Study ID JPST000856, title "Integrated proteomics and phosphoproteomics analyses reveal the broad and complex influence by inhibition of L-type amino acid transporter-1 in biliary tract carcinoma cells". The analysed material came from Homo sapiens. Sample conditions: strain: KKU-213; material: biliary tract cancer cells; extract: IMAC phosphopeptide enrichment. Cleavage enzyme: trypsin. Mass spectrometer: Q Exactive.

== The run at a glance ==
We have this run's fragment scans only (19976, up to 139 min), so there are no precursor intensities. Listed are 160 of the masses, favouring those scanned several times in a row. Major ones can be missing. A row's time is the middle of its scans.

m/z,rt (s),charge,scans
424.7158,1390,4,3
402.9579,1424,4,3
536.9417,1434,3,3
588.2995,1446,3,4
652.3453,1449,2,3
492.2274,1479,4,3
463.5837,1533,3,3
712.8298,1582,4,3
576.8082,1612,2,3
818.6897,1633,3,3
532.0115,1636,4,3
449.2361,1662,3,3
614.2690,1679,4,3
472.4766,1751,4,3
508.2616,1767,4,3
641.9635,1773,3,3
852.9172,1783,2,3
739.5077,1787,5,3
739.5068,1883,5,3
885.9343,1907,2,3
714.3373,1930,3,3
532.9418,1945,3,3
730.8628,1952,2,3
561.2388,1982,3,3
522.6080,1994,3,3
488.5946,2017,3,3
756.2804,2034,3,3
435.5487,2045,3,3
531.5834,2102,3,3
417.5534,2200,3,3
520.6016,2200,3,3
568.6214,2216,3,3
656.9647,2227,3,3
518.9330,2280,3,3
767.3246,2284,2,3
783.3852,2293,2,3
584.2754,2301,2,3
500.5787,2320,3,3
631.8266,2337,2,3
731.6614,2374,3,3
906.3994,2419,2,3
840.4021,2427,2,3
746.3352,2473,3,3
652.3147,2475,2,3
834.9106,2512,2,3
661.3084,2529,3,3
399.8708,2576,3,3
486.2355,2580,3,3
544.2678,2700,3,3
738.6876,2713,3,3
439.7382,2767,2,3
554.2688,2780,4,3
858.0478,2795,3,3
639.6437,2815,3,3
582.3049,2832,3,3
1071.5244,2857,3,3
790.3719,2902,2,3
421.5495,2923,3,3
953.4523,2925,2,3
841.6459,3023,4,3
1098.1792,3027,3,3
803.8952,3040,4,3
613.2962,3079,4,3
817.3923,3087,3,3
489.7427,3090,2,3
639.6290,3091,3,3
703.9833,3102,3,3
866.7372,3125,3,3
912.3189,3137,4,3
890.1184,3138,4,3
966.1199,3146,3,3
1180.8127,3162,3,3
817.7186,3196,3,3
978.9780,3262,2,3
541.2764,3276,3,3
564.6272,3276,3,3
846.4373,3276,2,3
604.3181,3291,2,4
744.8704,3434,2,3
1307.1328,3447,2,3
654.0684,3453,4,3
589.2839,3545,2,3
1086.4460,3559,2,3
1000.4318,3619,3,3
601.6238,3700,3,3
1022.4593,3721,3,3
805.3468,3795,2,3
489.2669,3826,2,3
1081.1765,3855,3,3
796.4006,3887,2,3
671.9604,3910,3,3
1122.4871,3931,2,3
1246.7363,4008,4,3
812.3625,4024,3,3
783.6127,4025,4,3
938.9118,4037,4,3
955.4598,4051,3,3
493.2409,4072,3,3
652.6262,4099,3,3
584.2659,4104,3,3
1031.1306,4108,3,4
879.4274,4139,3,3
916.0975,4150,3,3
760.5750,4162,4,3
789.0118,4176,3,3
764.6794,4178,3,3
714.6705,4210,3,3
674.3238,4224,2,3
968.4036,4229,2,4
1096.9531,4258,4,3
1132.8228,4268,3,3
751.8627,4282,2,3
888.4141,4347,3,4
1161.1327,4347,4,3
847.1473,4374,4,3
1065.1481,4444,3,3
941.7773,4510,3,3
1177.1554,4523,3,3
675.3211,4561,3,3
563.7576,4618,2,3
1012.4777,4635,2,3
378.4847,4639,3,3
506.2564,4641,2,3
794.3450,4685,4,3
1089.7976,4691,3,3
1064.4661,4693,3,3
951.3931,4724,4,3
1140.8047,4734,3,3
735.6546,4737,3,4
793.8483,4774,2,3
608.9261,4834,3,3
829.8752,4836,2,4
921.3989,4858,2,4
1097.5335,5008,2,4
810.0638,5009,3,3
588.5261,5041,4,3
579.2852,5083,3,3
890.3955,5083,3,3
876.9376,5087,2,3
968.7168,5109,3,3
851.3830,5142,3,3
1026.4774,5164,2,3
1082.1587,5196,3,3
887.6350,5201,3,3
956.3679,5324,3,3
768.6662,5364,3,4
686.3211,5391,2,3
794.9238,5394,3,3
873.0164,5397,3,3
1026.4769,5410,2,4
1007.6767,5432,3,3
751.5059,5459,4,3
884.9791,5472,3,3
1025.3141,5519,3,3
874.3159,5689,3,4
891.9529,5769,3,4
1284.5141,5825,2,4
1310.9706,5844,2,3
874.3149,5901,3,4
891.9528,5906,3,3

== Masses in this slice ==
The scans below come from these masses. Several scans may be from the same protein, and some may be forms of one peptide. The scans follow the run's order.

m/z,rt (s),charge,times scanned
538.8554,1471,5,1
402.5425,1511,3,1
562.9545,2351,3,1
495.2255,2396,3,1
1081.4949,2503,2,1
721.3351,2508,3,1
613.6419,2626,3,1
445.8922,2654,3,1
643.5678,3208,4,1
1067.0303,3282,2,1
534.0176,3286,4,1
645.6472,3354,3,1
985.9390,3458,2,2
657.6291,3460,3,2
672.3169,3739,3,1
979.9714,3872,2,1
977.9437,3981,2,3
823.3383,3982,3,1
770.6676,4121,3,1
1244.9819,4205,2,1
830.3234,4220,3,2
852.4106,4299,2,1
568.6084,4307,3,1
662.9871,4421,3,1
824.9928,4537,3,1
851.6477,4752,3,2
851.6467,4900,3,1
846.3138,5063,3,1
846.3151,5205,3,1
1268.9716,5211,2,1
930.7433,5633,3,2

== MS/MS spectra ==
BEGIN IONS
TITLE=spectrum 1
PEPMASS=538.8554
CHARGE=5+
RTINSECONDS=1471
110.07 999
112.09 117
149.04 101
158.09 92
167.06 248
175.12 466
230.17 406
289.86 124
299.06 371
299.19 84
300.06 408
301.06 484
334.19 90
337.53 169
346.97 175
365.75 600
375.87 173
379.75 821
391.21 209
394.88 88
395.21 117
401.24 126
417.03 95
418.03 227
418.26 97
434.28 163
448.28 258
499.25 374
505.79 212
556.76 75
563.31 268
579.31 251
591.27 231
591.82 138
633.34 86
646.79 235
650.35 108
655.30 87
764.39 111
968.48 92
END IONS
Possible identities:
  [TMT6plex]-GNK[TMT6plex]HDDGTQS[Phospho]DSENAGAHRR, 90%
  [TMT6plex]-GNK[TMT6plex]HDDGT[Phospho]QSDSENAGAHRR, 5%
Too few site-determining ions to place the modification firmly.
Peaks accounted for, taking the likeliest candidate: immonium H (110.07), immonium R-NH3 (112.09), y1-NH3 (158.09), y1 (175.12), whole tag (230.17), b4 3+ (299.19), y6 2+ (334.19), b5 3+ (337.53), b6 3+ (375.87), b3 2+ (379.75), y7 2+ (391.21), b7 3+ (394.88), b7 3+ isotope (395.21), b2 (401.24), b4 2+ (448.28), y9 2+ (499.25), b5 2+ (505.79), y10 2+ (556.76), b6 2+ (563.31), y5-NH3 (579.31), y11-H3PO4 2+ (591.27), b7 2+ (591.82), b8-H2O 2+ (633.34), y6-NH3 (650.35), y12-H3PO4 2+ (655.30), y7-NH3 (764.39)

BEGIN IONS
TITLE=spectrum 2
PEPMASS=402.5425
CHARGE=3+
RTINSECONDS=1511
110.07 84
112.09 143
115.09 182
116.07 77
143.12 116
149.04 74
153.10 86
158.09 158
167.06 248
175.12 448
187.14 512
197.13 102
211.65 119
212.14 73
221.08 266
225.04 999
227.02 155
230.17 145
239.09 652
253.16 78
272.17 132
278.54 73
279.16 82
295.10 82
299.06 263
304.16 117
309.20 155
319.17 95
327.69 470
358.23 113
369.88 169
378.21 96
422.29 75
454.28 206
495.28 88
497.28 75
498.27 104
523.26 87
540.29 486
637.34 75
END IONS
Possible identities:
  [TMT6plex]-TPEPS[Phospho]PLR, 50%
  another sequence or form, 50%
Peaks accounted for: immonium R-NH3 (112.09), y1-NH3 (158.09), y1 (175.12), whole tag (230.17), parent-H3PO4 3+ (369.88), y4-H3PO4 (454.28)

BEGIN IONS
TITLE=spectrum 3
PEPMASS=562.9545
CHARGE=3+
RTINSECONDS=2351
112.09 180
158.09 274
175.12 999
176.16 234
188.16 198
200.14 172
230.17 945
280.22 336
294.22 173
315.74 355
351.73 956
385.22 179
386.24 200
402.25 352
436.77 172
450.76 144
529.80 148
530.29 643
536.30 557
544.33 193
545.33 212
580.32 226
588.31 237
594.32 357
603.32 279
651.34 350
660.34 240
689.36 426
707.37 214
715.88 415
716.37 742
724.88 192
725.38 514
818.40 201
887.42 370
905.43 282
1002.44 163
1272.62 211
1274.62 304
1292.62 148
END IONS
Possible identities:
  [TMT6plex]-K[TMT6plex]DS[Phospho]ETGENIR, 99%
Peaks accounted for: immonium R-NH3 (112.09), y1-NH3 (158.09), y1 (175.12), whole tag (230.17), b1 2+ (294.22), b2 2+ (351.73), y3-NH3 (385.22), b3-H3PO4 2+ (386.24), y3 (402.25), b4-H3PO4 2+ (450.76), b6-H3PO4 2+ (529.80), parent-H3PO4 3+ (530.29), y5 (588.31), b7-H3PO4 2+ (594.32), b8-H3PO4 2+ (651.34), y6 (689.36), y7 (818.40), y8-H3PO4 (887.42)

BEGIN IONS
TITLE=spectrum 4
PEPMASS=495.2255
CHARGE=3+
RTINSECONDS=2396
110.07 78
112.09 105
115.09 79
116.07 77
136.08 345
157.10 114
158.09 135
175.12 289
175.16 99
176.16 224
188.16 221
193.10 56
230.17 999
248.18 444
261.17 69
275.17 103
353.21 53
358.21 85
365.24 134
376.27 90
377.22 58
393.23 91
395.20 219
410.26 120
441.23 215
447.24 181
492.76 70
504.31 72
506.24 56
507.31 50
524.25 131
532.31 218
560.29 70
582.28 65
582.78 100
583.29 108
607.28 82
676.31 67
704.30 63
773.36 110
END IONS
Possible identities:
  [TMT6plex]-YRPS[Phospho]M[Oxidation]EGYR, 99%
Peaks accounted for: immonium R-NH3 (112.09), immonium Y (136.08), y1-NH3 (158.09), y1 (175.12), whole tag (230.17), b2 2+ (275.17), b4-H3PO4 2+ (358.21), a1 (365.24), b1 (393.23), y3 (395.20), y4-H2O (506.24), y4 (524.25), b2-NH3 (532.31), y5-CH4SO (607.28)

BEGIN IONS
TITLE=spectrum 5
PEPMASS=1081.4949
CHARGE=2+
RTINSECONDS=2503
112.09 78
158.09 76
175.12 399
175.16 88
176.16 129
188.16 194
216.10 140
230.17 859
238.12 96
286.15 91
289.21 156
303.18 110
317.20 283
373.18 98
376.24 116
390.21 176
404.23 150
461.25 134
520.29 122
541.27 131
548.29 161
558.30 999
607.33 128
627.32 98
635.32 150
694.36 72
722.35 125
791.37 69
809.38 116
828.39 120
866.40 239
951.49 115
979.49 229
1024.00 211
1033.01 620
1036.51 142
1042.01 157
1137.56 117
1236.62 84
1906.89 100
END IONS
Possible identities:
  [TMT6plex]-SSGSSSSGLGTVSNS[Phospho]PASQR, 98%
Peaks accounted for: immonium R-NH3 (112.09), y1-NH3 (158.09), y1 (175.12), internal SQ (216.10), whole tag (230.17), y2-NH3 (286.15), a1 (289.21), y2 (303.18), b1 (317.20), y3-NH3 (373.18), a2 (376.24), y3 (390.21), b2 (404.23), b3 (461.25), a4 (520.29), y5-NH3 (541.27), b4 (548.29), y5 (558.30), a5 (607.33), y6-H3PO4 (627.32), b5 (635.32), a6 (694.36), b6 (722.35), b7-H2O (791.37), b7 (809.38), y8-H3PO4 (828.39), b8 (866.40), a9 (951.49), b9 (979.49), b10 (1036.51), b11 (1137.56), b12 (1236.62)

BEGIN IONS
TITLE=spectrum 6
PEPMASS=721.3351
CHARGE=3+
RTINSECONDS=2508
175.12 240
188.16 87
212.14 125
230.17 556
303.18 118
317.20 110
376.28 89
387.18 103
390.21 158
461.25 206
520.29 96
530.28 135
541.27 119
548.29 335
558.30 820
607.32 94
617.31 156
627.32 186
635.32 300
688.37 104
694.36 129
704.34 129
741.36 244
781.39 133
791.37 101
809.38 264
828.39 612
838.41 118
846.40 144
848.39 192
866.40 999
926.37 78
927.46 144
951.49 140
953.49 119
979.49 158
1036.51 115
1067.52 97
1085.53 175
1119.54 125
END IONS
Same neutral mass as scan 5, in a different charge state and at about the same time. Recurring here: scan 5's b7, b8, b9, b10, y1, y2, y3 and y5.
Possible identities:
  [TMT6plex]-SSGSSSSGLGTVSNS[Phospho]PASQR, 99%
Peaks accounted for: y1 (175.12), whole tag (230.17), y2 (303.18), b1 (317.20), y3 (390.21), b3 (461.25), a4 (520.29), b4-H2O (530.28), y5-NH3 (541.27), b4 (548.29), y5 (558.30), a5 (607.32), b5-H2O (617.31), y6-H3PO4 (627.32), b5 (635.32), b6-H2O (704.34), y7-H3PO4 (741.36), a7 (781.39), b7-H2O (791.37), b7 (809.38), y8-H3PO4 (828.39), a8 (838.41), b8-H2O (848.39), b8 (866.40), y8 (926.37), y9-H3PO4 (927.46), a9 (951.49), b9 (979.49), b10 (1036.51), y11-H3PO4 (1085.53), b11-H2O (1119.54)

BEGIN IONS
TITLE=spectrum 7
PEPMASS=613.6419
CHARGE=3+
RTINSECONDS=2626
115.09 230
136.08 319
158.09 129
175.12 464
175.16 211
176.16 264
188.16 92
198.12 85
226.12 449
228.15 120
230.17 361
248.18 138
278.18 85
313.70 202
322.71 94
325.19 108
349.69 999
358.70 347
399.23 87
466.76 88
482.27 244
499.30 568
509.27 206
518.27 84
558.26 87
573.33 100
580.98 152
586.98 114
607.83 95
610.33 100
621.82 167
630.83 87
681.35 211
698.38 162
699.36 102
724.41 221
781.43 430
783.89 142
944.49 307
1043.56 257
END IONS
Possible identities:
  [TMT6plex]-S[Phospho]RQDVYGPQPQVR, 99%
Peaks accounted for: immonium Y (136.08), y1-NH3 (158.09), y1 (175.12), internal PQ-CO (198.12), internal PQ (226.12), b2-H3PO4 2+ (228.15), whole tag (230.17), internal PQV (325.19), b4-H3PO4 2+ (349.69), b5-H3PO4 2+ (399.23), y4-NH3 (482.27), y4 (499.30), b7-H3PO4 2+ (509.27), b7 2+ (558.26), parent-H3PO4 3+ (580.98), y5-NH3 (610.33), b9-H3PO4 2+ (621.82), b4-H3PO4 (698.38), y6 (724.41), y7 (781.43), y8 (944.49), y9 (1043.56)

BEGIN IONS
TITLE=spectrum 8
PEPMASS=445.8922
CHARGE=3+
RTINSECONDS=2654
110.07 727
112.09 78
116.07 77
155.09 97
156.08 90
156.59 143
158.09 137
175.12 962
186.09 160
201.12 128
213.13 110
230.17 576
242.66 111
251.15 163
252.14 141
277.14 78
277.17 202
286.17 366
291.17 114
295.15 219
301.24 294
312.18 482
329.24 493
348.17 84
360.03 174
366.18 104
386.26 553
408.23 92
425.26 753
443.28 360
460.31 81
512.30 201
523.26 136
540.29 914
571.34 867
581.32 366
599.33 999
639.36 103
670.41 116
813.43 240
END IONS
Possible identities:
  [TMT6plex]-VGGSS[Phospho]VDLHR, 50%
  [TMT6plex]-VGGS[Phospho]SVDLHR, 45%
Too few site-determining ions to place the modification firmly.
Peaks accounted for, taking the likeliest candidate: immonium H (110.07), immonium R-NH3 (112.09), y2 2+ (156.59), y1-NH3 (158.09), y1 (175.12), y3 2+ (213.13), whole tag (230.17), internal LH (251.15), y2-NH3 (295.15), a1 (301.24), y2 (312.18), b1 (329.24), internal DLH (366.18), b2 (386.26), y3-NH3 (408.23), y3 (425.26), b3 (443.28), b4-H2O (512.30), y4-NH3 (523.26), y4 (540.29), b5-H3PO4 (599.33), y5 (639.36), b7-H3PO4 (813.43)

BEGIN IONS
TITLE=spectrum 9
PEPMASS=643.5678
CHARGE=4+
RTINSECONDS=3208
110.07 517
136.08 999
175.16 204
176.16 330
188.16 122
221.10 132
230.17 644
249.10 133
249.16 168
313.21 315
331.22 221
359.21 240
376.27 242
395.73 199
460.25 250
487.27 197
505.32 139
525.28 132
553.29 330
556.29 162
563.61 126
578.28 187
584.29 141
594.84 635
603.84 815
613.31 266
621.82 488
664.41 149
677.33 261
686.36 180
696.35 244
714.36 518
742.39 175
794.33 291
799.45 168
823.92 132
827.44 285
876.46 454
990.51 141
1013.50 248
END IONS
Possible identities:
  [TMT6plex]-EQS[Phospho]GTIYLQHADEEREK[TMT6plex], 95%
  [TMT6plex]-EQSGT[Phospho]IYLQHADEEREK[TMT6plex], 5%
Too few site-determining ions to place the modification firmly.
Peaks accounted for, taking the likeliest candidate: immonium H (110.07), immonium Y (136.08), whole tag (230.17), y3 2+ (331.22), b1 (359.21), y1 (376.27), y4 2+ (395.73), y5 2+ (460.25), b2 (487.27), y2 (505.32), y7 2+ (553.29), b3-H3PO4 (556.29), b4-H3PO4 (613.31), y8 2+ (621.82), y9-NH3 2+ (677.33), b5-H3PO4 (714.36), y10 2+ (742.39), b5-H2O (794.33), y11 2+ (823.92), b6-H3PO4 (827.44), b7-H3PO4 (990.51)

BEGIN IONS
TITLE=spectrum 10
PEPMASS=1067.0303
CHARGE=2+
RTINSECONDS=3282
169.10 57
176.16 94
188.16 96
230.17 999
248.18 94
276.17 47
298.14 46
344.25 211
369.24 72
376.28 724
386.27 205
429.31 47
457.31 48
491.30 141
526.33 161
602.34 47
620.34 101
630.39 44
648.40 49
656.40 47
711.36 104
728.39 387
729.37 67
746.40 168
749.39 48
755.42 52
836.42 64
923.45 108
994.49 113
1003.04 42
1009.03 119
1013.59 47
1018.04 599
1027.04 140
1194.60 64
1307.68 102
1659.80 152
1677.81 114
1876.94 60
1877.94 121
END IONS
Possible identities:
  [TMT6plex]-RASSDLS[Phospho]IASSEEDK[TMT6plex], 40%
  [TMT6plex]-RAS[Phospho]SDLSIASSEEDK[TMT6plex], 35%
  [TMT6plex]-RASS[Phospho]DLSIASSEEDK[TMT6plex], 20%
Too few site-determining ions to place the modification firmly.
Peaks accounted for, taking the likeliest candidate: whole tag (230.17), y1 (376.28), b1 (386.27), a2 (429.31), b2 (457.31), y2 (491.30), b3-H2O (526.33), y3-H2O (602.34), y3 (620.34), b5-H2O (728.39), b5-NH3 (729.37), b5 (746.40), y4 (749.39), y5 (836.42), y6 (923.45), y7 (994.49), parent-H3PO4 2+ (1018.04), b14-H3PO4 (1659.80)

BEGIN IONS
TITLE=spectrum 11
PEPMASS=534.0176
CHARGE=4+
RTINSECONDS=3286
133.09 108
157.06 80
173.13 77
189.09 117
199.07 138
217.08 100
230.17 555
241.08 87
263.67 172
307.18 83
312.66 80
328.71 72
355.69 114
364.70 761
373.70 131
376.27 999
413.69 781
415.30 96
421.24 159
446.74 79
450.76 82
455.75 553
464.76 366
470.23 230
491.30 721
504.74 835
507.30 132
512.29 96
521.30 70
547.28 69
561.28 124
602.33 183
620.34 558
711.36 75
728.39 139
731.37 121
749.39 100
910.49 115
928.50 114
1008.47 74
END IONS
Possible identities:
  [TMT6plex]-RAS[Phospho]SDLSIASSEEDK[TMT6plex], 95%
Peaks accounted for: internal SE-CO (189.09), internal SE-H2O (199.07), internal SE (217.08), whole tag (230.17), b3-H3PO4 2+ (263.67), b4-H3PO4 2+ (307.18), b3 2+ (312.66), b5-H3PO4 2+ (364.70), y1 (376.27), b5 2+ (413.69), b6-H3PO4 2+ (421.24), b7-H3PO4 2+ (464.76), b6 2+ (470.23), y2 (491.30), b7-H2O 2+ (504.74), b8-H3PO4 2+ (521.30), b8-H2O 2+ (561.28), y3-H2O (602.33), y3 (620.34), b5-H3PO4 (728.39), y4-H2O (731.37), y4 (749.39), b7-H3PO4 (928.50), b7-H2O (1008.47)

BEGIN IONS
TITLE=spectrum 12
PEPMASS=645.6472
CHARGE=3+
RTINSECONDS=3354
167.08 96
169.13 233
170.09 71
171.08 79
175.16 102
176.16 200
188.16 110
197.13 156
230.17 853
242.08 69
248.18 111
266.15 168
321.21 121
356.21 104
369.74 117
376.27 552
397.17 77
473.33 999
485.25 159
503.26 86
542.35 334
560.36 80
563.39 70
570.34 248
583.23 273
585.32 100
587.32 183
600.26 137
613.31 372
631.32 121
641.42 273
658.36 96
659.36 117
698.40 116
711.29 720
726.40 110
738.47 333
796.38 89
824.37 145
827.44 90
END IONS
Possible identities:
  [TMT6plex]-S[Phospho]GEQITSSPVS[Phospho]PK[TMT6plex], 99%
Peaks accounted for: internal PV-CO (169.13), internal PV (197.13), whole tag (230.17), y4-H3PO4 2+ (321.21), b2-H3PO4 (356.21), y5-H3PO4 2+ (369.74), y1 (376.27), b1 (397.17), y2 (473.33), b3-H3PO4 (485.25), y3-H3PO4 (542.35), b3 (583.23), b4-H3PO4 (613.31), y4-H3PO4 (641.42), b4 (711.29), b5-H3PO4 (726.40), y5-H3PO4 (738.47), a5 (796.38), b5 (824.37), b6-H3PO4 (827.44)

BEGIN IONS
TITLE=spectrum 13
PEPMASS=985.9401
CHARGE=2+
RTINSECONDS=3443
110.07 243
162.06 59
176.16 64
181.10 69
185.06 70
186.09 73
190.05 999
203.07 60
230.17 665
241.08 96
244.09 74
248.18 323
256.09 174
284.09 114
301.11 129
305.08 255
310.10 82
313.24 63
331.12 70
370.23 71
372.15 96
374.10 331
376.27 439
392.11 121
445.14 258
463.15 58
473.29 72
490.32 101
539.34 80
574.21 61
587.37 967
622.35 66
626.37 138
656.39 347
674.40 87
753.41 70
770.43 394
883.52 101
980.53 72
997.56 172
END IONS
Possible identities:
  [Acetyl]-M[Oxidation]DSAGQDINLNS[Phospho]PNK[TMT6plex], 99%
Peaks accounted for: a1 (162.06), internal DS-H2O (185.06), internal GQ (186.09), b1 (190.05), internal DS (203.07), whole tag (230.17), b2-CH4SO (241.08), internal QD (244.09), internal GQD (301.11), b2 (305.08), internal DSAG (331.12), internal AGQD (372.15), b3-H2O (374.10), y1 (376.27), b3 (392.11), b4-H2O (445.14), b4 (463.15), y2-NH3 (473.29), y2 (490.32), y3 (587.37), y4-H3PO4 (656.39), y5-H3PO4 (770.43), y6-H3PO4 (883.52), y7-H3PO4 (997.56)

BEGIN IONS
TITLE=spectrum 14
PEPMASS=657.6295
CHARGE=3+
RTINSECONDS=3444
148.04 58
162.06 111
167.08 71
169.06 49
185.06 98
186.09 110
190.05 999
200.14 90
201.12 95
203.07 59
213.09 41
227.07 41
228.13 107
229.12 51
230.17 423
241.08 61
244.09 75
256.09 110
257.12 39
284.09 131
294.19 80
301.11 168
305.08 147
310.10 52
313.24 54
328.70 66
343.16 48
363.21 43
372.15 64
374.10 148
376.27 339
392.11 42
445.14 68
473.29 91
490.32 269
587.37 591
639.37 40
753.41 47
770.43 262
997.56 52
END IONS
Same neutral mass as scan 13, at another charge and at about the same time. The peaks in common include scan 13's b1, b2, b3, y1, y2 and y3.
Possible identities:
  [Acetyl]-M[Oxidation]DSAGQDINLNS[Phospho]PNK[TMT6plex], 99%
Peaks accounted for: a1 (162.06), internal DS-H2O (185.06), internal GQ (186.09), b1 (190.05), internal IN-CO (200.14), internal DI-CO (201.12), internal DS (203.07), internal IN (228.13), internal DI (229.12), whole tag (230.17), b2-CH4SO (241.08), internal QD (244.09), internal AGQ (257.12), y3 2+ (294.19), internal GQD (301.11), b2 (305.08), y4-H3PO4 2+ (328.70), internal DIN (343.16), internal AGQD (372.15), b3-H2O (374.10), y1 (376.27), b3 (392.11), b4-H2O (445.14), y2-NH3 (473.29), y2 (490.32), y3 (587.37), y5-H3PO4 (770.43), y7-H3PO4 (997.56)

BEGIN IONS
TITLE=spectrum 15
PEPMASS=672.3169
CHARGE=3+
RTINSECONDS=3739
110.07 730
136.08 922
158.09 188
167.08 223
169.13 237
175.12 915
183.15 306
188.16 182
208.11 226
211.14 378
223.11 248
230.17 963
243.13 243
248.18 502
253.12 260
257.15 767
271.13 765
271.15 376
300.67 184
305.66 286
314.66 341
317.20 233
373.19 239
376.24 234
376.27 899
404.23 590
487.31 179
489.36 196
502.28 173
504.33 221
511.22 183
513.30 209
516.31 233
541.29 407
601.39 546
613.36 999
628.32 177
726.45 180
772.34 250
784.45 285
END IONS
Possible identities:
  [TMT6plex]-SSHSYDDS[Phospho]TLPLIDR, 65%
  [TMT6plex]-SSHSYDDST[Phospho]LPLIDR, 30%
Too few site-determining ions to place the modification firmly.
Peaks accounted for, taking the likeliest candidate: immonium H (110.07), immonium Y (136.08), y1-NH3 (158.09), y1 (175.12), internal LP-CO (183.15), internal LP (211.14), whole tag (230.17), b3 2+ (271.15), b4-H2O 2+ (305.66), b4 2+ (314.66), b1 (317.20), a2 (376.24), b2 (404.23), b7 2+ (511.22), a3 (513.30), y4 (516.31), b3 (541.29), y5 (613.36), b4 (628.32), y6 (726.45)

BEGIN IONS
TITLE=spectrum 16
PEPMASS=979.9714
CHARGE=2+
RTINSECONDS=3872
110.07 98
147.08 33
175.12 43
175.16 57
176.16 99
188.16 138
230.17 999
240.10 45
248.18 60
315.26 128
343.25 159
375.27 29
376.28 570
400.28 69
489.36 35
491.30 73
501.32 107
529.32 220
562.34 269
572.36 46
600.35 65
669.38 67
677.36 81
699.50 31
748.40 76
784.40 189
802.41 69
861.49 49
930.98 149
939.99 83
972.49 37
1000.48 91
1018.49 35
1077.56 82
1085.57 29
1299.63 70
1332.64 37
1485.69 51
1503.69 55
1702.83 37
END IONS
Possible identities:
  [TMT6plex]-LGEAS[Phospho]DSELADADK[TMT6plex], 80%
  [TMT6plex]-LGEASDS[Phospho]ELADADK[TMT6plex], 15%
Too few site-determining ions to place the modification firmly.
Peaks accounted for, taking the likeliest candidate: whole tag (230.17), a1 (315.26), b1 (343.25), y1 (376.28), b2 (400.28), y2 (491.30), a3 (501.32), b3 (529.32), y3 (562.34), a4 (572.36), b4 (600.35), b5-H3PO4 (669.38), y4 (677.36), y5 (748.40), b6-H3PO4 (784.40), y6 (861.49), parent-H3PO4 2+ (930.98), b8-H3PO4 (1000.48), y8 (1077.56), b11-H3PO4 (1299.63), y11-H3PO4 (1332.64), b13-H3PO4 (1485.69)

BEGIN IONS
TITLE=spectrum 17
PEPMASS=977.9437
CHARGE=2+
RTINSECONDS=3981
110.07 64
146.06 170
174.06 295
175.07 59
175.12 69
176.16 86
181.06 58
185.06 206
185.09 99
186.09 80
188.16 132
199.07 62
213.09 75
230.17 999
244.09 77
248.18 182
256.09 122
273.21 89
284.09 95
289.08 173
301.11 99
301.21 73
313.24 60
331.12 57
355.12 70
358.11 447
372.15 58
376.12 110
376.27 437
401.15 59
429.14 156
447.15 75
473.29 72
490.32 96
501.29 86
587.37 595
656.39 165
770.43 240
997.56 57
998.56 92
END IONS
Relative to scan 13, this peptide measures about 15.99 Da lighter. The peaks in common include that scan's y1, y2 and y3. Shifted by that mass: that scan's b1 to 174.06, b2 to 289.08, b3 to 376.12, b4 to 447.15.
Possible identities:
  [Acetyl]-MDSAGQDINLNS[Phospho]PNK[TMT6plex], 99%
Peaks accounted for: a1 (146.06), b1 (174.06), internal GQ (186.09), whole tag (230.17), internal QD (244.09), b2 (289.08), internal GQD (301.11), internal DSAG (331.12), b3-H2O (358.11), internal AGQD (372.15), b3 (376.12), y1 (376.27), b4-H2O (429.14), b4 (447.15), y2-NH3 (473.29), y2 (490.32), y3 (587.37), y4-H3PO4 (656.39), y5-H3PO4 (770.43), y7-H3PO4 (997.56)

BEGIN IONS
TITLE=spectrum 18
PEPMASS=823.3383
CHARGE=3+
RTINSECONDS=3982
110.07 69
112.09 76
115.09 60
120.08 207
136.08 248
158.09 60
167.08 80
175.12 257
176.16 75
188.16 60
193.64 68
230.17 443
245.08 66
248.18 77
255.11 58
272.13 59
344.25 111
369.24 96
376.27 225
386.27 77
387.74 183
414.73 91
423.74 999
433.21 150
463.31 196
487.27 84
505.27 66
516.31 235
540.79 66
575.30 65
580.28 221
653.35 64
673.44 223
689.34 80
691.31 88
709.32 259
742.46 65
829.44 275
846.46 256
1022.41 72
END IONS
Possible identities:
  [TMT6plex]-RFPTDYAS[Phospho]TS[Phospho]EDEFGSNR, 75%
  [TMT6plex]-RFPTDYAS[Phospho]T[Phospho]SEDEFGSNR, 15%
  [TMT6plex]-RFPTDYAST[Phospho]S[Phospho]EDEFGSNR, 10%
Too few site-determining ions to place the modification firmly.
Peaks accounted for, taking the likeliest candidate: immonium R-NH3 (112.09), immonium F (120.08), immonium Y (136.08), y1-NH3 (158.09), y1 (175.12), b1 2+ (193.64), whole tag (230.17), internal ED (245.08), y2-NH3 (272.13), b1 (386.27), b5-H2O 2+ (414.73), b5 2+ (423.74), y4 (433.21), b6 2+ (505.27), b2-NH3 (516.31), b7 2+ (540.79), b8-H3PO4 2+ (575.30), y5 (580.28), y6-H2O (691.31), y6 (709.32), b5-NH3 (829.44), b5 (846.46), y9-H3PO4 (1022.41)

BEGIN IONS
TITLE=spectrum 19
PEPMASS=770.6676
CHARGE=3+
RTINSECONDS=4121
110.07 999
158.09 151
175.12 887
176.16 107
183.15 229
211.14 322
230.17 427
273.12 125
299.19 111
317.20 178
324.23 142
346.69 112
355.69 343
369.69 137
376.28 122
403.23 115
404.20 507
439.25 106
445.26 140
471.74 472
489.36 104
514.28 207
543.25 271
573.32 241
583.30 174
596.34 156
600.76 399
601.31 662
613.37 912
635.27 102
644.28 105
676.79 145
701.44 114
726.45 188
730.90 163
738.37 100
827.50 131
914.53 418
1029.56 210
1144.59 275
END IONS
Possible identities:
  [TMT6plex]-SQS[Phospho]SHS[Phospho]YDDSTLPLIDR, 45%
  [TMT6plex]-SQS[Phospho]SHSY[Phospho]DDSTLPLIDR, 35%
  [TMT6plex]-SQSS[Phospho]HS[Phospho]YDDSTLPLIDR, 10%
  [TMT6plex]-SQSS[Phospho]HSY[Phospho]DDSTLPLIDR, 5%
Too few site-determining ions to place the modification firmly.
Peaks accounted for, taking the likeliest candidate: immonium H (110.07), y1-NH3 (158.09), y1 (175.12), internal LP-CO (183.15), internal LP (211.14), whole tag (230.17), y2-NH3 (273.12), b1 (317.20), internal LPL (324.23), b5-H3PO4 2+ (369.69), y3 (403.23), internal PLID (439.25), b2 (445.26), b3-H3PO4 (514.28), y5-NH3 (596.34), b4-H3PO4 (601.31), y5 (613.37), y6 (726.45), b5-H3PO4 (738.37), y7 (827.50), y8 (914.53), y9 (1029.56), y10 (1144.59)

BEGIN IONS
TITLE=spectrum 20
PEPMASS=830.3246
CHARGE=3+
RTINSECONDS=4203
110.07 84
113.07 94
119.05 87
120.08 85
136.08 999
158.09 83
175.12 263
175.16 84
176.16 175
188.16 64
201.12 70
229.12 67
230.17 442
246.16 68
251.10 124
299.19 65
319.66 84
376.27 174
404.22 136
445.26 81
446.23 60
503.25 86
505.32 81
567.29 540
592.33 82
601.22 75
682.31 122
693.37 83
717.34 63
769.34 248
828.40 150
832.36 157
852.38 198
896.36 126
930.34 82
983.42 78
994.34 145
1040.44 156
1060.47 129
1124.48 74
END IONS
Possible identities:
  [TMT6plex]-S[Phospho]M[Oxidation]GYDDLDYGM[Oxidation]MSDYGTAR, 65%
  [TMT6plex]-S[Phospho]M[Oxidation]GYDDLDYGMM[Oxidation]SDYGTAR, 35%
Too few site-determining ions to place the modification firmly.
Peaks accounted for, taking the likeliest candidate: immonium Y (136.08), y1-NH3 (158.09), y1 (175.12), internal DL-CO (201.12), internal DL (229.12), whole tag (230.17), y2 (246.16), y4 (404.22), b2-H3PO4 (446.23), b3-H3PO4 (503.25), y5 (567.29), b3 (601.22), y6 (682.31), y7 (769.34), b6-H3PO4 (896.36), b6-CH4SO (930.34), y9-CH4SO (983.42), b6 (994.34), y10-CH4SO (1040.44), b8-H3PO4 (1124.48)

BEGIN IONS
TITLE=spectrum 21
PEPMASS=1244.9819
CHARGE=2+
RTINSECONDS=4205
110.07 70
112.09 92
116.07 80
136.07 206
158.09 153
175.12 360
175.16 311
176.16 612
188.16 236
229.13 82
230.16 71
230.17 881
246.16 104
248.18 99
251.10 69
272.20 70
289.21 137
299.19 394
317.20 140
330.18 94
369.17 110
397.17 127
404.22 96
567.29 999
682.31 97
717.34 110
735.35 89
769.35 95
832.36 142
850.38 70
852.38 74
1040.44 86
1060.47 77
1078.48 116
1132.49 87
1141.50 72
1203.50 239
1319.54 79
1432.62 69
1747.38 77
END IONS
Possible identities:
  [TMT6plex]-S[Phospho]M[Oxidation]GYDDLDYGM[Oxidation]MSDYGTAR, 75%
  another sequence or form, 25%
Peaks accounted for: immonium R-NH3 (112.09), immonium Y (136.07), y1-NH3 (158.09), y1 (175.12), y2-NH3 (229.13), whole tag (230.17), y2 (246.16), y3-NH3 (330.18), a1 (369.17), b1 (397.17), y4 (404.22), y5 (567.29), y6 (682.31), y7 (769.35), y10-CH4SO (1040.44), y11-CH4SO (1203.50)

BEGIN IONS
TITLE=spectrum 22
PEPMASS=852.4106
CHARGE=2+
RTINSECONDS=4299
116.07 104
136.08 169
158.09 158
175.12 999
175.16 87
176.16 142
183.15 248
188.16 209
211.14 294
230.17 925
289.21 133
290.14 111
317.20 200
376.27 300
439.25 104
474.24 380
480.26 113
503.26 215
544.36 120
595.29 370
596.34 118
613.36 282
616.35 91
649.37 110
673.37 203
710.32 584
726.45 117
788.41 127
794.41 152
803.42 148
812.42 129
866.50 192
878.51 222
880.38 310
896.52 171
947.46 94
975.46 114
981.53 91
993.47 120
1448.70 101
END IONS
Possible identities:
  [TMT6plex]-SYDDST[Phospho]LPLIDR, 55%
  [TMT6plex]-SYDDS[Phospho]TLPLIDR, 45%
Too few site-determining ions to place the modification firmly.
Peaks accounted for, taking the likeliest candidate: immonium Y (136.08), y1-NH3 (158.09), y1 (175.12), internal LP-CO (183.15), internal LP (211.14), whole tag (230.17), a1 (289.21), y2 (290.14), b1 (317.20), internal PLID (439.25), b2 (480.26), b3 (595.29), y5-NH3 (596.34), y5 (613.36), b4 (710.32), y6 (726.45), parent-H3PO4 2+ (803.42), b6-H3PO4 (880.38), y8-H3PO4 (896.52), b7-H3PO4 (993.47)

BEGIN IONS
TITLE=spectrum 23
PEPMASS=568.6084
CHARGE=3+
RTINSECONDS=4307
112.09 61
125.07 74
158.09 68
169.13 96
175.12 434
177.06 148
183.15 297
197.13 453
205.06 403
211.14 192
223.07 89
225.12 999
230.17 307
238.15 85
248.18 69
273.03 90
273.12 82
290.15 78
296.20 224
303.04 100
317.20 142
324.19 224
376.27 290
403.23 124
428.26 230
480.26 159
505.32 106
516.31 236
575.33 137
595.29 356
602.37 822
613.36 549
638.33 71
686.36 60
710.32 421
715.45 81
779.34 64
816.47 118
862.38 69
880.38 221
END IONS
Possible identities:
  [TMT6plex]-SYDDS[Phospho]TLPLIDR, 60%
  [TMT6plex]-SYDDST[Phospho]LPLIDR, 35%
Too few site-determining ions to place the modification firmly.
Peaks accounted for, taking the likeliest candidate: immonium R-NH3 (112.09), y1-NH3 (158.09), y1 (175.12), whole tag (230.17), y2-NH3 (273.12), y2 (290.15), b1 (317.20), y3 (403.23), b2 (480.26), y4 (516.31), b3 (595.29), y5 (613.36), b4 (710.32), b5-H3PO4 (779.34), b6-H3PO4 (880.38)

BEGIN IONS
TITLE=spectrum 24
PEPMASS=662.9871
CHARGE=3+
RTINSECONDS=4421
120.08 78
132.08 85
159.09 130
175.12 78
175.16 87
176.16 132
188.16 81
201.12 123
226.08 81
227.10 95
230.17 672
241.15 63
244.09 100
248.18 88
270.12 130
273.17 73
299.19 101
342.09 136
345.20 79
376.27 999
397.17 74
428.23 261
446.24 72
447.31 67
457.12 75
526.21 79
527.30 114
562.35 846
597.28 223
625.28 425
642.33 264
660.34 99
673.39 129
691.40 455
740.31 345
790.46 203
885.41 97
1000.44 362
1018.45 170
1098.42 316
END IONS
Possible identities:
  [TMT6plex]-S[Phospho]EVDQDDVVEWK[TMT6plex], 99%
Peaks accounted for: immonium W (159.09), whole tag (230.17), internal DQ (244.09), y2-NH3 2+ (273.17), y1 (376.27), b1 (397.17), b2-H3PO4 (428.23), b2 (526.21), b3-H3PO4 (527.30), y2 (562.35), a3 (597.28), b3 (625.28), b4-H3PO4 (642.33), y3-H2O (673.39), y3 (691.40), b4 (740.31), y4 (790.46), b6-H3PO4 (885.41), b7-H3PO4 (1000.44), b7 (1098.42)

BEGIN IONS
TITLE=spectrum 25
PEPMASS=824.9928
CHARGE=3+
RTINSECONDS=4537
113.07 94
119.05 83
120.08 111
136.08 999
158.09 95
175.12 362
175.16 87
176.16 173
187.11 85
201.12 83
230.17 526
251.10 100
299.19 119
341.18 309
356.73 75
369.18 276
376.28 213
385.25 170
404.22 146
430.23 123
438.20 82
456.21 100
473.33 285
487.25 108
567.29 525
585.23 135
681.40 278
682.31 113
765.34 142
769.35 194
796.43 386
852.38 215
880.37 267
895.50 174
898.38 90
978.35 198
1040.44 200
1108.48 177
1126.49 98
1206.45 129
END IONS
Possible identities:
  [TMT6plex]-S[Phospho]MGYDDLDYGM[Oxidation]MSDYGTAR, 50%
  [TMT6plex]-S[Phospho]MGYDDLDYGMM[Oxidation]SDYGTAR, 45%
Too few site-determining ions to place the modification firmly.
Peaks accounted for, taking the likeliest candidate: immonium Y (136.08), y1-NH3 (158.09), y1 (175.12), whole tag (230.17), a1 (369.18), y4 (404.22), b2-H3PO4 (430.23), b3-H3PO4 (487.25), y5 (567.29), b3 (585.23), y6 (682.31), b5-H3PO4 (765.34), y7 (769.35), b6-H3PO4 (880.37), b6 (978.35), y10-CH4SO (1040.44), b8-H3PO4 (1108.48), b8 (1206.45)

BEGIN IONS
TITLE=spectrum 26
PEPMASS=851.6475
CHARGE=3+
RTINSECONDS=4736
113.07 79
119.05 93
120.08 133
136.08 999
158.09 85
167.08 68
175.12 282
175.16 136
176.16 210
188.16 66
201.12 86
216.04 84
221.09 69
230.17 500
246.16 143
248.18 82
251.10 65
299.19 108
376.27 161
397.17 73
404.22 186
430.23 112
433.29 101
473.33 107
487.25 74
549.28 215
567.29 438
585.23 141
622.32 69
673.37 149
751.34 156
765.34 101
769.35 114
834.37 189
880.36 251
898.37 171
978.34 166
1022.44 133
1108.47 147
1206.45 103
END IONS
Possible identities:
  [TMT6plex]-S[Phospho]MGYDDLDY[Phospho]GMM[Oxidation]SDYGTAR, 45%
  [TMT6plex]-S[Phospho]MGYDDLDY[Phospho]GM[Oxidation]MSDYGTAR, 25%
  [TMT6plex]-S[Phospho]MGYDDLDYGM[Oxidation]MS[Phospho]DYGTAR, 25%
Too few site-determining ions to place the modification firmly.
Peaks accounted for, taking the likeliest candidate: immonium Y (136.08), y1-NH3 (158.09), y1 (175.12), immonium Y(ph) (216.04), internal GY (221.09), whole tag (230.17), y2 (246.16), b1 (397.17), y4 (404.22), b2-H3PO4 (430.23), b3-H3PO4 (487.25), y5-H2O (549.28), y5 (567.29), b3 (585.23), y7-H2O (751.34), b5-H3PO4 (765.34), y7 (769.35), b6-H3PO4 (880.36), y8-H2O (898.37), b6 (978.34), b8-H3PO4 (1108.47), b8 (1206.45)

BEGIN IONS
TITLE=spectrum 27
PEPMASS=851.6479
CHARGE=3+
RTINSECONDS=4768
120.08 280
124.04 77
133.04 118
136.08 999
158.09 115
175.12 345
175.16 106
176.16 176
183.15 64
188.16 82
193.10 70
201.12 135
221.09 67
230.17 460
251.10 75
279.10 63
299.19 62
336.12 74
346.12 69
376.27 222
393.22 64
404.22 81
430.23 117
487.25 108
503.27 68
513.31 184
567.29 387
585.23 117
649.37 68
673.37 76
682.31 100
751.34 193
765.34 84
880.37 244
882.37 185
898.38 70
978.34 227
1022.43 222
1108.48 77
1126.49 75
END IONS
Possible identities:
  [TMT6plex]-S[Phospho]MGYDDLDYGM[Oxidation]MS[Phospho]DYGTAR, 98%
Peaks accounted for: immonium Y (136.08), y1-NH3 (158.09), y1 (175.12), internal GY-CO (193.10), internal GY (221.09), whole tag (230.17), internal YD-CO (251.10), internal YD (279.10), internal GYD (336.12), y4 (404.22), b2-H3PO4 (430.23), b3-H3PO4 (487.25), y5 (567.29), b3 (585.23), y6 (682.31), y7-H3PO4 (751.34), b5-H3PO4 (765.34), b6-H3PO4 (880.37), y8-H3PO4 (882.37), b6 (978.34), b8-H3PO4 (1108.48)

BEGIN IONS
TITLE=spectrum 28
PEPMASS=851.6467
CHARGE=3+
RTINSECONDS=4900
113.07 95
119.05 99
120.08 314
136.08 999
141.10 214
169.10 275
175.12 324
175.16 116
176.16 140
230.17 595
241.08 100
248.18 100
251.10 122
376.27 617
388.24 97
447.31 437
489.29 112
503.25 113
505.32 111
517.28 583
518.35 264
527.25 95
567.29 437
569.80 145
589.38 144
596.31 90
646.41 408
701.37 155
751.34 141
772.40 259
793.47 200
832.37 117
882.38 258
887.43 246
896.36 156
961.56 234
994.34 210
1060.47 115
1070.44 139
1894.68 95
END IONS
Possible identities:
  [TMT6plex]-S[Phospho]M[Oxidation]GYDDLDYGMMS[Phospho]DYGTAR, 85%
  another sequence or form, 15%
Peaks accounted for: immonium Y (136.08), y1 (175.12), whole tag (230.17), b3-H3PO4 (503.25), y5 (567.29), y7-H3PO4 (751.34), y8-H3PO4 (882.38), b6-H3PO4 (896.36), b6 (994.34), y10-H3PO4 (1070.44)

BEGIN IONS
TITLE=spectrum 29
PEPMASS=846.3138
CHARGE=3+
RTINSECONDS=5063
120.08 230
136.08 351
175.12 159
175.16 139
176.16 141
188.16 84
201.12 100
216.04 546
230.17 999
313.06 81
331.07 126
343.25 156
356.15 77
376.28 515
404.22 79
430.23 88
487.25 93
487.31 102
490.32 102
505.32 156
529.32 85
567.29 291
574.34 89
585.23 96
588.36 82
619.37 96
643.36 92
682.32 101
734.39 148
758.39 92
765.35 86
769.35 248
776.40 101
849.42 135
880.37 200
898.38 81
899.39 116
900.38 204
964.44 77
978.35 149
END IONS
Against scan 28, this peptide measures about 16.00 Da lighter. The peaks in common include that scan's y1 and y5. Shifted by that mass: scan 28's b6 to 978.35.
Possible identities:
  [TMT6plex]-S[Phospho]MGYDDLDY[Phospho]GMMSDYGTAR, 99%
Peaks accounted for: immonium Y (136.08), y1 (175.12), immonium Y(ph) (216.04), whole tag (230.17), y4 (404.22), b2-H3PO4 (430.23), b3-H3PO4 (487.25), y5 (567.29), b3 (585.23), y6 (682.32), b5-H3PO4 (765.35), y7 (769.35), b6-H3PO4 (880.37), y8 (900.38), b6 (978.35)

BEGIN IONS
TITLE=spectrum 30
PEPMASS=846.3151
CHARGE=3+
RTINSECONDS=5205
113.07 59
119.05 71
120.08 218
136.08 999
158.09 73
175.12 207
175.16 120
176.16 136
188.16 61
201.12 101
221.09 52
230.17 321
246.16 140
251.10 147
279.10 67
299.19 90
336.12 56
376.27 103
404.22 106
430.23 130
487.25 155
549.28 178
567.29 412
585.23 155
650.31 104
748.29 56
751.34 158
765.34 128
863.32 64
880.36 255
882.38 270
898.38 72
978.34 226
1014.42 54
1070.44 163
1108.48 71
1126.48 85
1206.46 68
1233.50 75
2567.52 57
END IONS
Same precursor as scan 29, but 2 min later. A modification may sit on another residue here, which would move the fragments between the two sites. Recurring here: that scan's b3, b6, y1, y4 and y5.
Possible identities:
  [TMT6plex]-S[Phospho]MGYDDLDYGMMS[Phospho]DYGTAR, 99%
Peaks accounted for: immonium Y (136.08), y1-NH3 (158.09), y1 (175.12), internal GY (221.09), whole tag (230.17), y2 (246.16), internal YD-CO (251.10), internal YD (279.10), internal GYD (336.12), y4 (404.22), b2-H3PO4 (430.23), b3-H3PO4 (487.25), y5-H2O (549.28), y5 (567.29), b3 (585.23), b4-H3PO4 (650.31), b4 (748.29), y7-H3PO4 (751.34), b5-H3PO4 (765.34), b5 (863.32), b6-H3PO4 (880.36), y8-H3PO4 (882.38), b6 (978.34), y10-H3PO4 (1070.44), b8-H3PO4 (1108.48), b8 (1206.46), y11-H3PO4 (1233.50)

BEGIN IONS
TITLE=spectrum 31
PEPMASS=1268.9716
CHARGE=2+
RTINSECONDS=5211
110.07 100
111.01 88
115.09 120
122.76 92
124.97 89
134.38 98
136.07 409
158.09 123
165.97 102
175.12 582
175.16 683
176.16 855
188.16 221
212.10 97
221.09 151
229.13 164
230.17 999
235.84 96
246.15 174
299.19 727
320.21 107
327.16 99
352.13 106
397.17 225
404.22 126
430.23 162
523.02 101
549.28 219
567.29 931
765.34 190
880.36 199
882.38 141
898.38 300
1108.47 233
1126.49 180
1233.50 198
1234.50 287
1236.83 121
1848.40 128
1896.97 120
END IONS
Same neutral mass as scan 30, at another charge and at about the same time. Recurring here: that scan's y1, y2, y4 and y5.
Possible identities:
  [TMT6plex]-S[Phospho]MGYDDLDYGMMS[Phospho]DYGTAR, 95%
Peaks accounted for: immonium Y (136.07), y1-NH3 (158.09), y1 (175.12), internal GY (221.09), y2-NH3 (229.13), whole tag (230.17), y2 (246.15), internal MGY (352.13), b1 (397.17), y4 (404.22), b2-H3PO4 (430.23), y5-H2O (549.28), y5 (567.29), b5-H3PO4 (765.34), b6-H3PO4 (880.36), y8-H3PO4 (882.38), b8-H3PO4 (1108.47), y11-H3PO4 (1233.50), y11-H3PO4 isotope (1234.50)

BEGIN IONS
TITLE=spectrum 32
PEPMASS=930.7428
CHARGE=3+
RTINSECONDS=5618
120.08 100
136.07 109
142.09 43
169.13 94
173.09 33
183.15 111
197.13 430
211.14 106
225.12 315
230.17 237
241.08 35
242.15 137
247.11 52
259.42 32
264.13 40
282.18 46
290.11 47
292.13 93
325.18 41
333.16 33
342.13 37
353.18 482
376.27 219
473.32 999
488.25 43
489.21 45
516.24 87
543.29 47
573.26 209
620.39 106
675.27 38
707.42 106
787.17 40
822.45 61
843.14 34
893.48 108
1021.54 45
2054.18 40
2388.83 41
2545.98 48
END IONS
Possible identities:
  [Acetyl]-S[Phospho]LQYGAEET[Phospho]PLAGSYGAADSFPK[TMT6plex], 65%
  [Acetyl]-S[Phospho]LQYGAEETPLAGS[Phospho]YGAADSFPK[TMT6plex], 20%
  [Acetyl]-S[Phospho]LQYGAEETPLAGSY[Phospho]GAADSFPK[TMT6plex], 10%
Too few site-determining ions to place the modification firmly.
Peaks accounted for, taking the likeliest candidate: immonium F (120.08), immonium Y (136.07), internal PL-CO (183.15), internal PL (211.14), b2-H3PO4 (225.12), whole tag (230.17), internal LQ (242.15), internal QY-CO (264.13), internal PLA (282.18), internal QY (292.13), b3-H3PO4 (353.18), y1 (376.27), y2 (473.32), b4-H3PO4 (516.24), b5-H3PO4 (573.26), y3 (620.39), y4 (707.42), y5 (822.45), y6 (893.48), y8 (1021.54)

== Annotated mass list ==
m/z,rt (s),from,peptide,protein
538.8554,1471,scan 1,[TMT6plex]-GNK[TMT6plex]HDDGTQS[Phospho]DSENAGAHRR (site uncertain),CEP170
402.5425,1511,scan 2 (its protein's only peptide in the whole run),[TMT6plex]-TPEPS[Phospho]PLR (uncertain),"LPIN3, if the peptide is right (rests on one peptide)"
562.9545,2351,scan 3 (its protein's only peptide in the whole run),[TMT6plex]-K[TMT6plex]DS[Phospho]ETGENIR,HSPA9 (rests on one peptide)
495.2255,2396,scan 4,[TMT6plex]-YRPS[Phospho]M[Oxidation]EGYR,CTNND1
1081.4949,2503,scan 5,[TMT6plex]-SSGSSSSGLGTVSNS[Phospho]PASQR,PHF8
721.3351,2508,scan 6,[TMT6plex]-SSGSSSSGLGTVSNS[Phospho]PASQR,PHF8
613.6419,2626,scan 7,[TMT6plex]-S[Phospho]RQDVYGPQPQVR,CTNND1
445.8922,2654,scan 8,[TMT6plex]-VGGSS[Phospho]VDLHR (site uncertain),CTNND1
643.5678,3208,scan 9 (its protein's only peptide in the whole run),[TMT6plex]-EQS[Phospho]GTIYLQHADEEREK[TMT6plex] (site uncertain),NUP62 (rests on one peptide)
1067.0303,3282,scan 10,[TMT6plex]-RASSDLS[Phospho]IASSEEDK[TMT6plex] (site uncertain),SLK
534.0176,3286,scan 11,[TMT6plex]-RAS[Phospho]SDLSIASSEEDK[TMT6plex],SLK
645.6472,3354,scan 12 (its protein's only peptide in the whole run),[TMT6plex]-S[Phospho]GEQITSSPVS[Phospho]PK[TMT6plex],PPIP5K2 (rests on one peptide)
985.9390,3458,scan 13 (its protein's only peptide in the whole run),[Acetyl]-M[Oxidation]DSAGQDINLNS[Phospho]PNK[TMT6plex],TPD52L2 (rests on one peptide)
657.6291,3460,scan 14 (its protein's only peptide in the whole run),[Acetyl]-M[Oxidation]DSAGQDINLNS[Phospho]PNK[TMT6plex],TPD52L2 (rests on one peptide)
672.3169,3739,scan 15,[TMT6plex]-SSHSYDDS[Phospho]TLPLIDR (site uncertain),CTNND1
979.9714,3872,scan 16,[TMT6plex]-LGEAS[Phospho]DSELADADK[TMT6plex] (site uncertain),CEP170
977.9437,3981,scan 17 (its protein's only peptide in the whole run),[Acetyl]-MDSAGQDINLNS[Phospho]PNK[TMT6plex],TPD52L2 (rests on one peptide)
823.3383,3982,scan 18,[TMT6plex]-RFPTDYAS[Phospho]TS[Phospho]EDEFGSNR (site uncertain),CEP170
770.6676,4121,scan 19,[TMT6plex]-SQS[Phospho]SHS[Phospho]YDDSTLPLIDR (site uncertain),CTNND1
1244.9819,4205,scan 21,[TMT6plex]-S[Phospho]M[Oxidation]GYDDLDYGM[Oxidation]MSDYGTAR (uncertain),"CTNND1, if the peptide is right"
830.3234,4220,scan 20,[TMT6plex]-S[Phospho]M[Oxidation]GYDDLDYGM[Oxidation]MSDYGTAR (site uncertain),CTNND1
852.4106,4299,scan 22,[TMT6plex]-SYDDST[Phospho]LPLIDR (site uncertain),CTNND1
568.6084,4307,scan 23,[TMT6plex]-SYDDS[Phospho]TLPLIDR (site uncertain),CTNND1
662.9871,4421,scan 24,[TMT6plex]-S[Phospho]EVDQDDVVEWK[TMT6plex],ADNP
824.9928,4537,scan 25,[TMT6plex]-S[Phospho]MGYDDLDYGM[Oxidation]MSDYGTAR (site uncertain),CTNND1
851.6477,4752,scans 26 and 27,[TMT6plex]-S[Phospho]MGYDDLDYGM[Oxidation]MS[Phospho]DYGTAR,CTNND1
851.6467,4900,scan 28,[TMT6plex]-S[Phospho]M[Oxidation]GYDDLDYGMMS[Phospho]DYGTAR,CTNND1
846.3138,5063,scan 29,[TMT6plex]-S[Phospho]MGYDDLDY[Phospho]GMMSDYGTAR,CTNND1
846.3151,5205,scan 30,[TMT6plex]-S[Phospho]MGYDDLDYGMMS[Phospho]DYGTAR,CTNND1
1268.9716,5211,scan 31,[TMT6plex]-S[Phospho]MGYDDLDYGMMS[Phospho]DYGTAR,CTNND1
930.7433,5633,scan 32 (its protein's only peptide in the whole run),[Acetyl]-S[Phospho]LQYGAEET[Phospho]PLAGSYGAADSFPK[TMT6plex] (site uncertain),RRAGC (rests on one peptide)

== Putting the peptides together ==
- Scans 1, 16 and 18: 3 peptides of Centrosomal protein of 170 kDa (CEP170, Q5SW79). These scans cover residues 370-389, 1108-1121 and 1232-1249 of its 1584 residues.
- Scans 4, 7, 8, 15, 19, 20, 22, 23, 25, 26, 27, 28, 29, 30 and 31: 7 peptides of Catenin delta-1 (CTNND1, O60716). These scans cover residues 241-249, 252-274, 288-306 and 859-875 of its 968 residues. Scan 21 may belong here too.